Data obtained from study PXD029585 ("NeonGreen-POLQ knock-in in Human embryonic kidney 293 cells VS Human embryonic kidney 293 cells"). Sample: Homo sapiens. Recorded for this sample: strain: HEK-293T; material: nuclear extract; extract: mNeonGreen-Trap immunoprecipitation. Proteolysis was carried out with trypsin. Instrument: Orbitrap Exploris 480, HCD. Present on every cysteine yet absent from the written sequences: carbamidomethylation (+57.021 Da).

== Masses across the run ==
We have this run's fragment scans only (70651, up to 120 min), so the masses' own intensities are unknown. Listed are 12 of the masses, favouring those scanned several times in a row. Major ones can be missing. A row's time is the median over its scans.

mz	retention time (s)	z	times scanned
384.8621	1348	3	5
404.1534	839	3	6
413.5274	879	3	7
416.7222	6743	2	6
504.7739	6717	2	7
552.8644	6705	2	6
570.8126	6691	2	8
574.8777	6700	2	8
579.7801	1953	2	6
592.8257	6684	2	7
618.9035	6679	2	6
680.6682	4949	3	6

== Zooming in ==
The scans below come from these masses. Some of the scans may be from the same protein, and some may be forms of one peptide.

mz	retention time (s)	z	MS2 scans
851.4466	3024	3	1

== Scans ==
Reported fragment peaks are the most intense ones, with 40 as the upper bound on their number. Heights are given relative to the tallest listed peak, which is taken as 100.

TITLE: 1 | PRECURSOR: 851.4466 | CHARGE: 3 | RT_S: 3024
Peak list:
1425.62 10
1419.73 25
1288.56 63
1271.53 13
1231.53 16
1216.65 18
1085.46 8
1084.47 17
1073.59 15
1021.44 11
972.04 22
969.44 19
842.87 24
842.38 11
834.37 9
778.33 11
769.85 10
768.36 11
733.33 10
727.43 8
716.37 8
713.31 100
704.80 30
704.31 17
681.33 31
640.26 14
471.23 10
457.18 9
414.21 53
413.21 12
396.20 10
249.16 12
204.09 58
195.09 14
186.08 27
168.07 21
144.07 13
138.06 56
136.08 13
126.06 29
Interpreted peaks: no ion series assigned
Best candidate: not identified

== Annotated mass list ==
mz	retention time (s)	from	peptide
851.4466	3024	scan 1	unassigned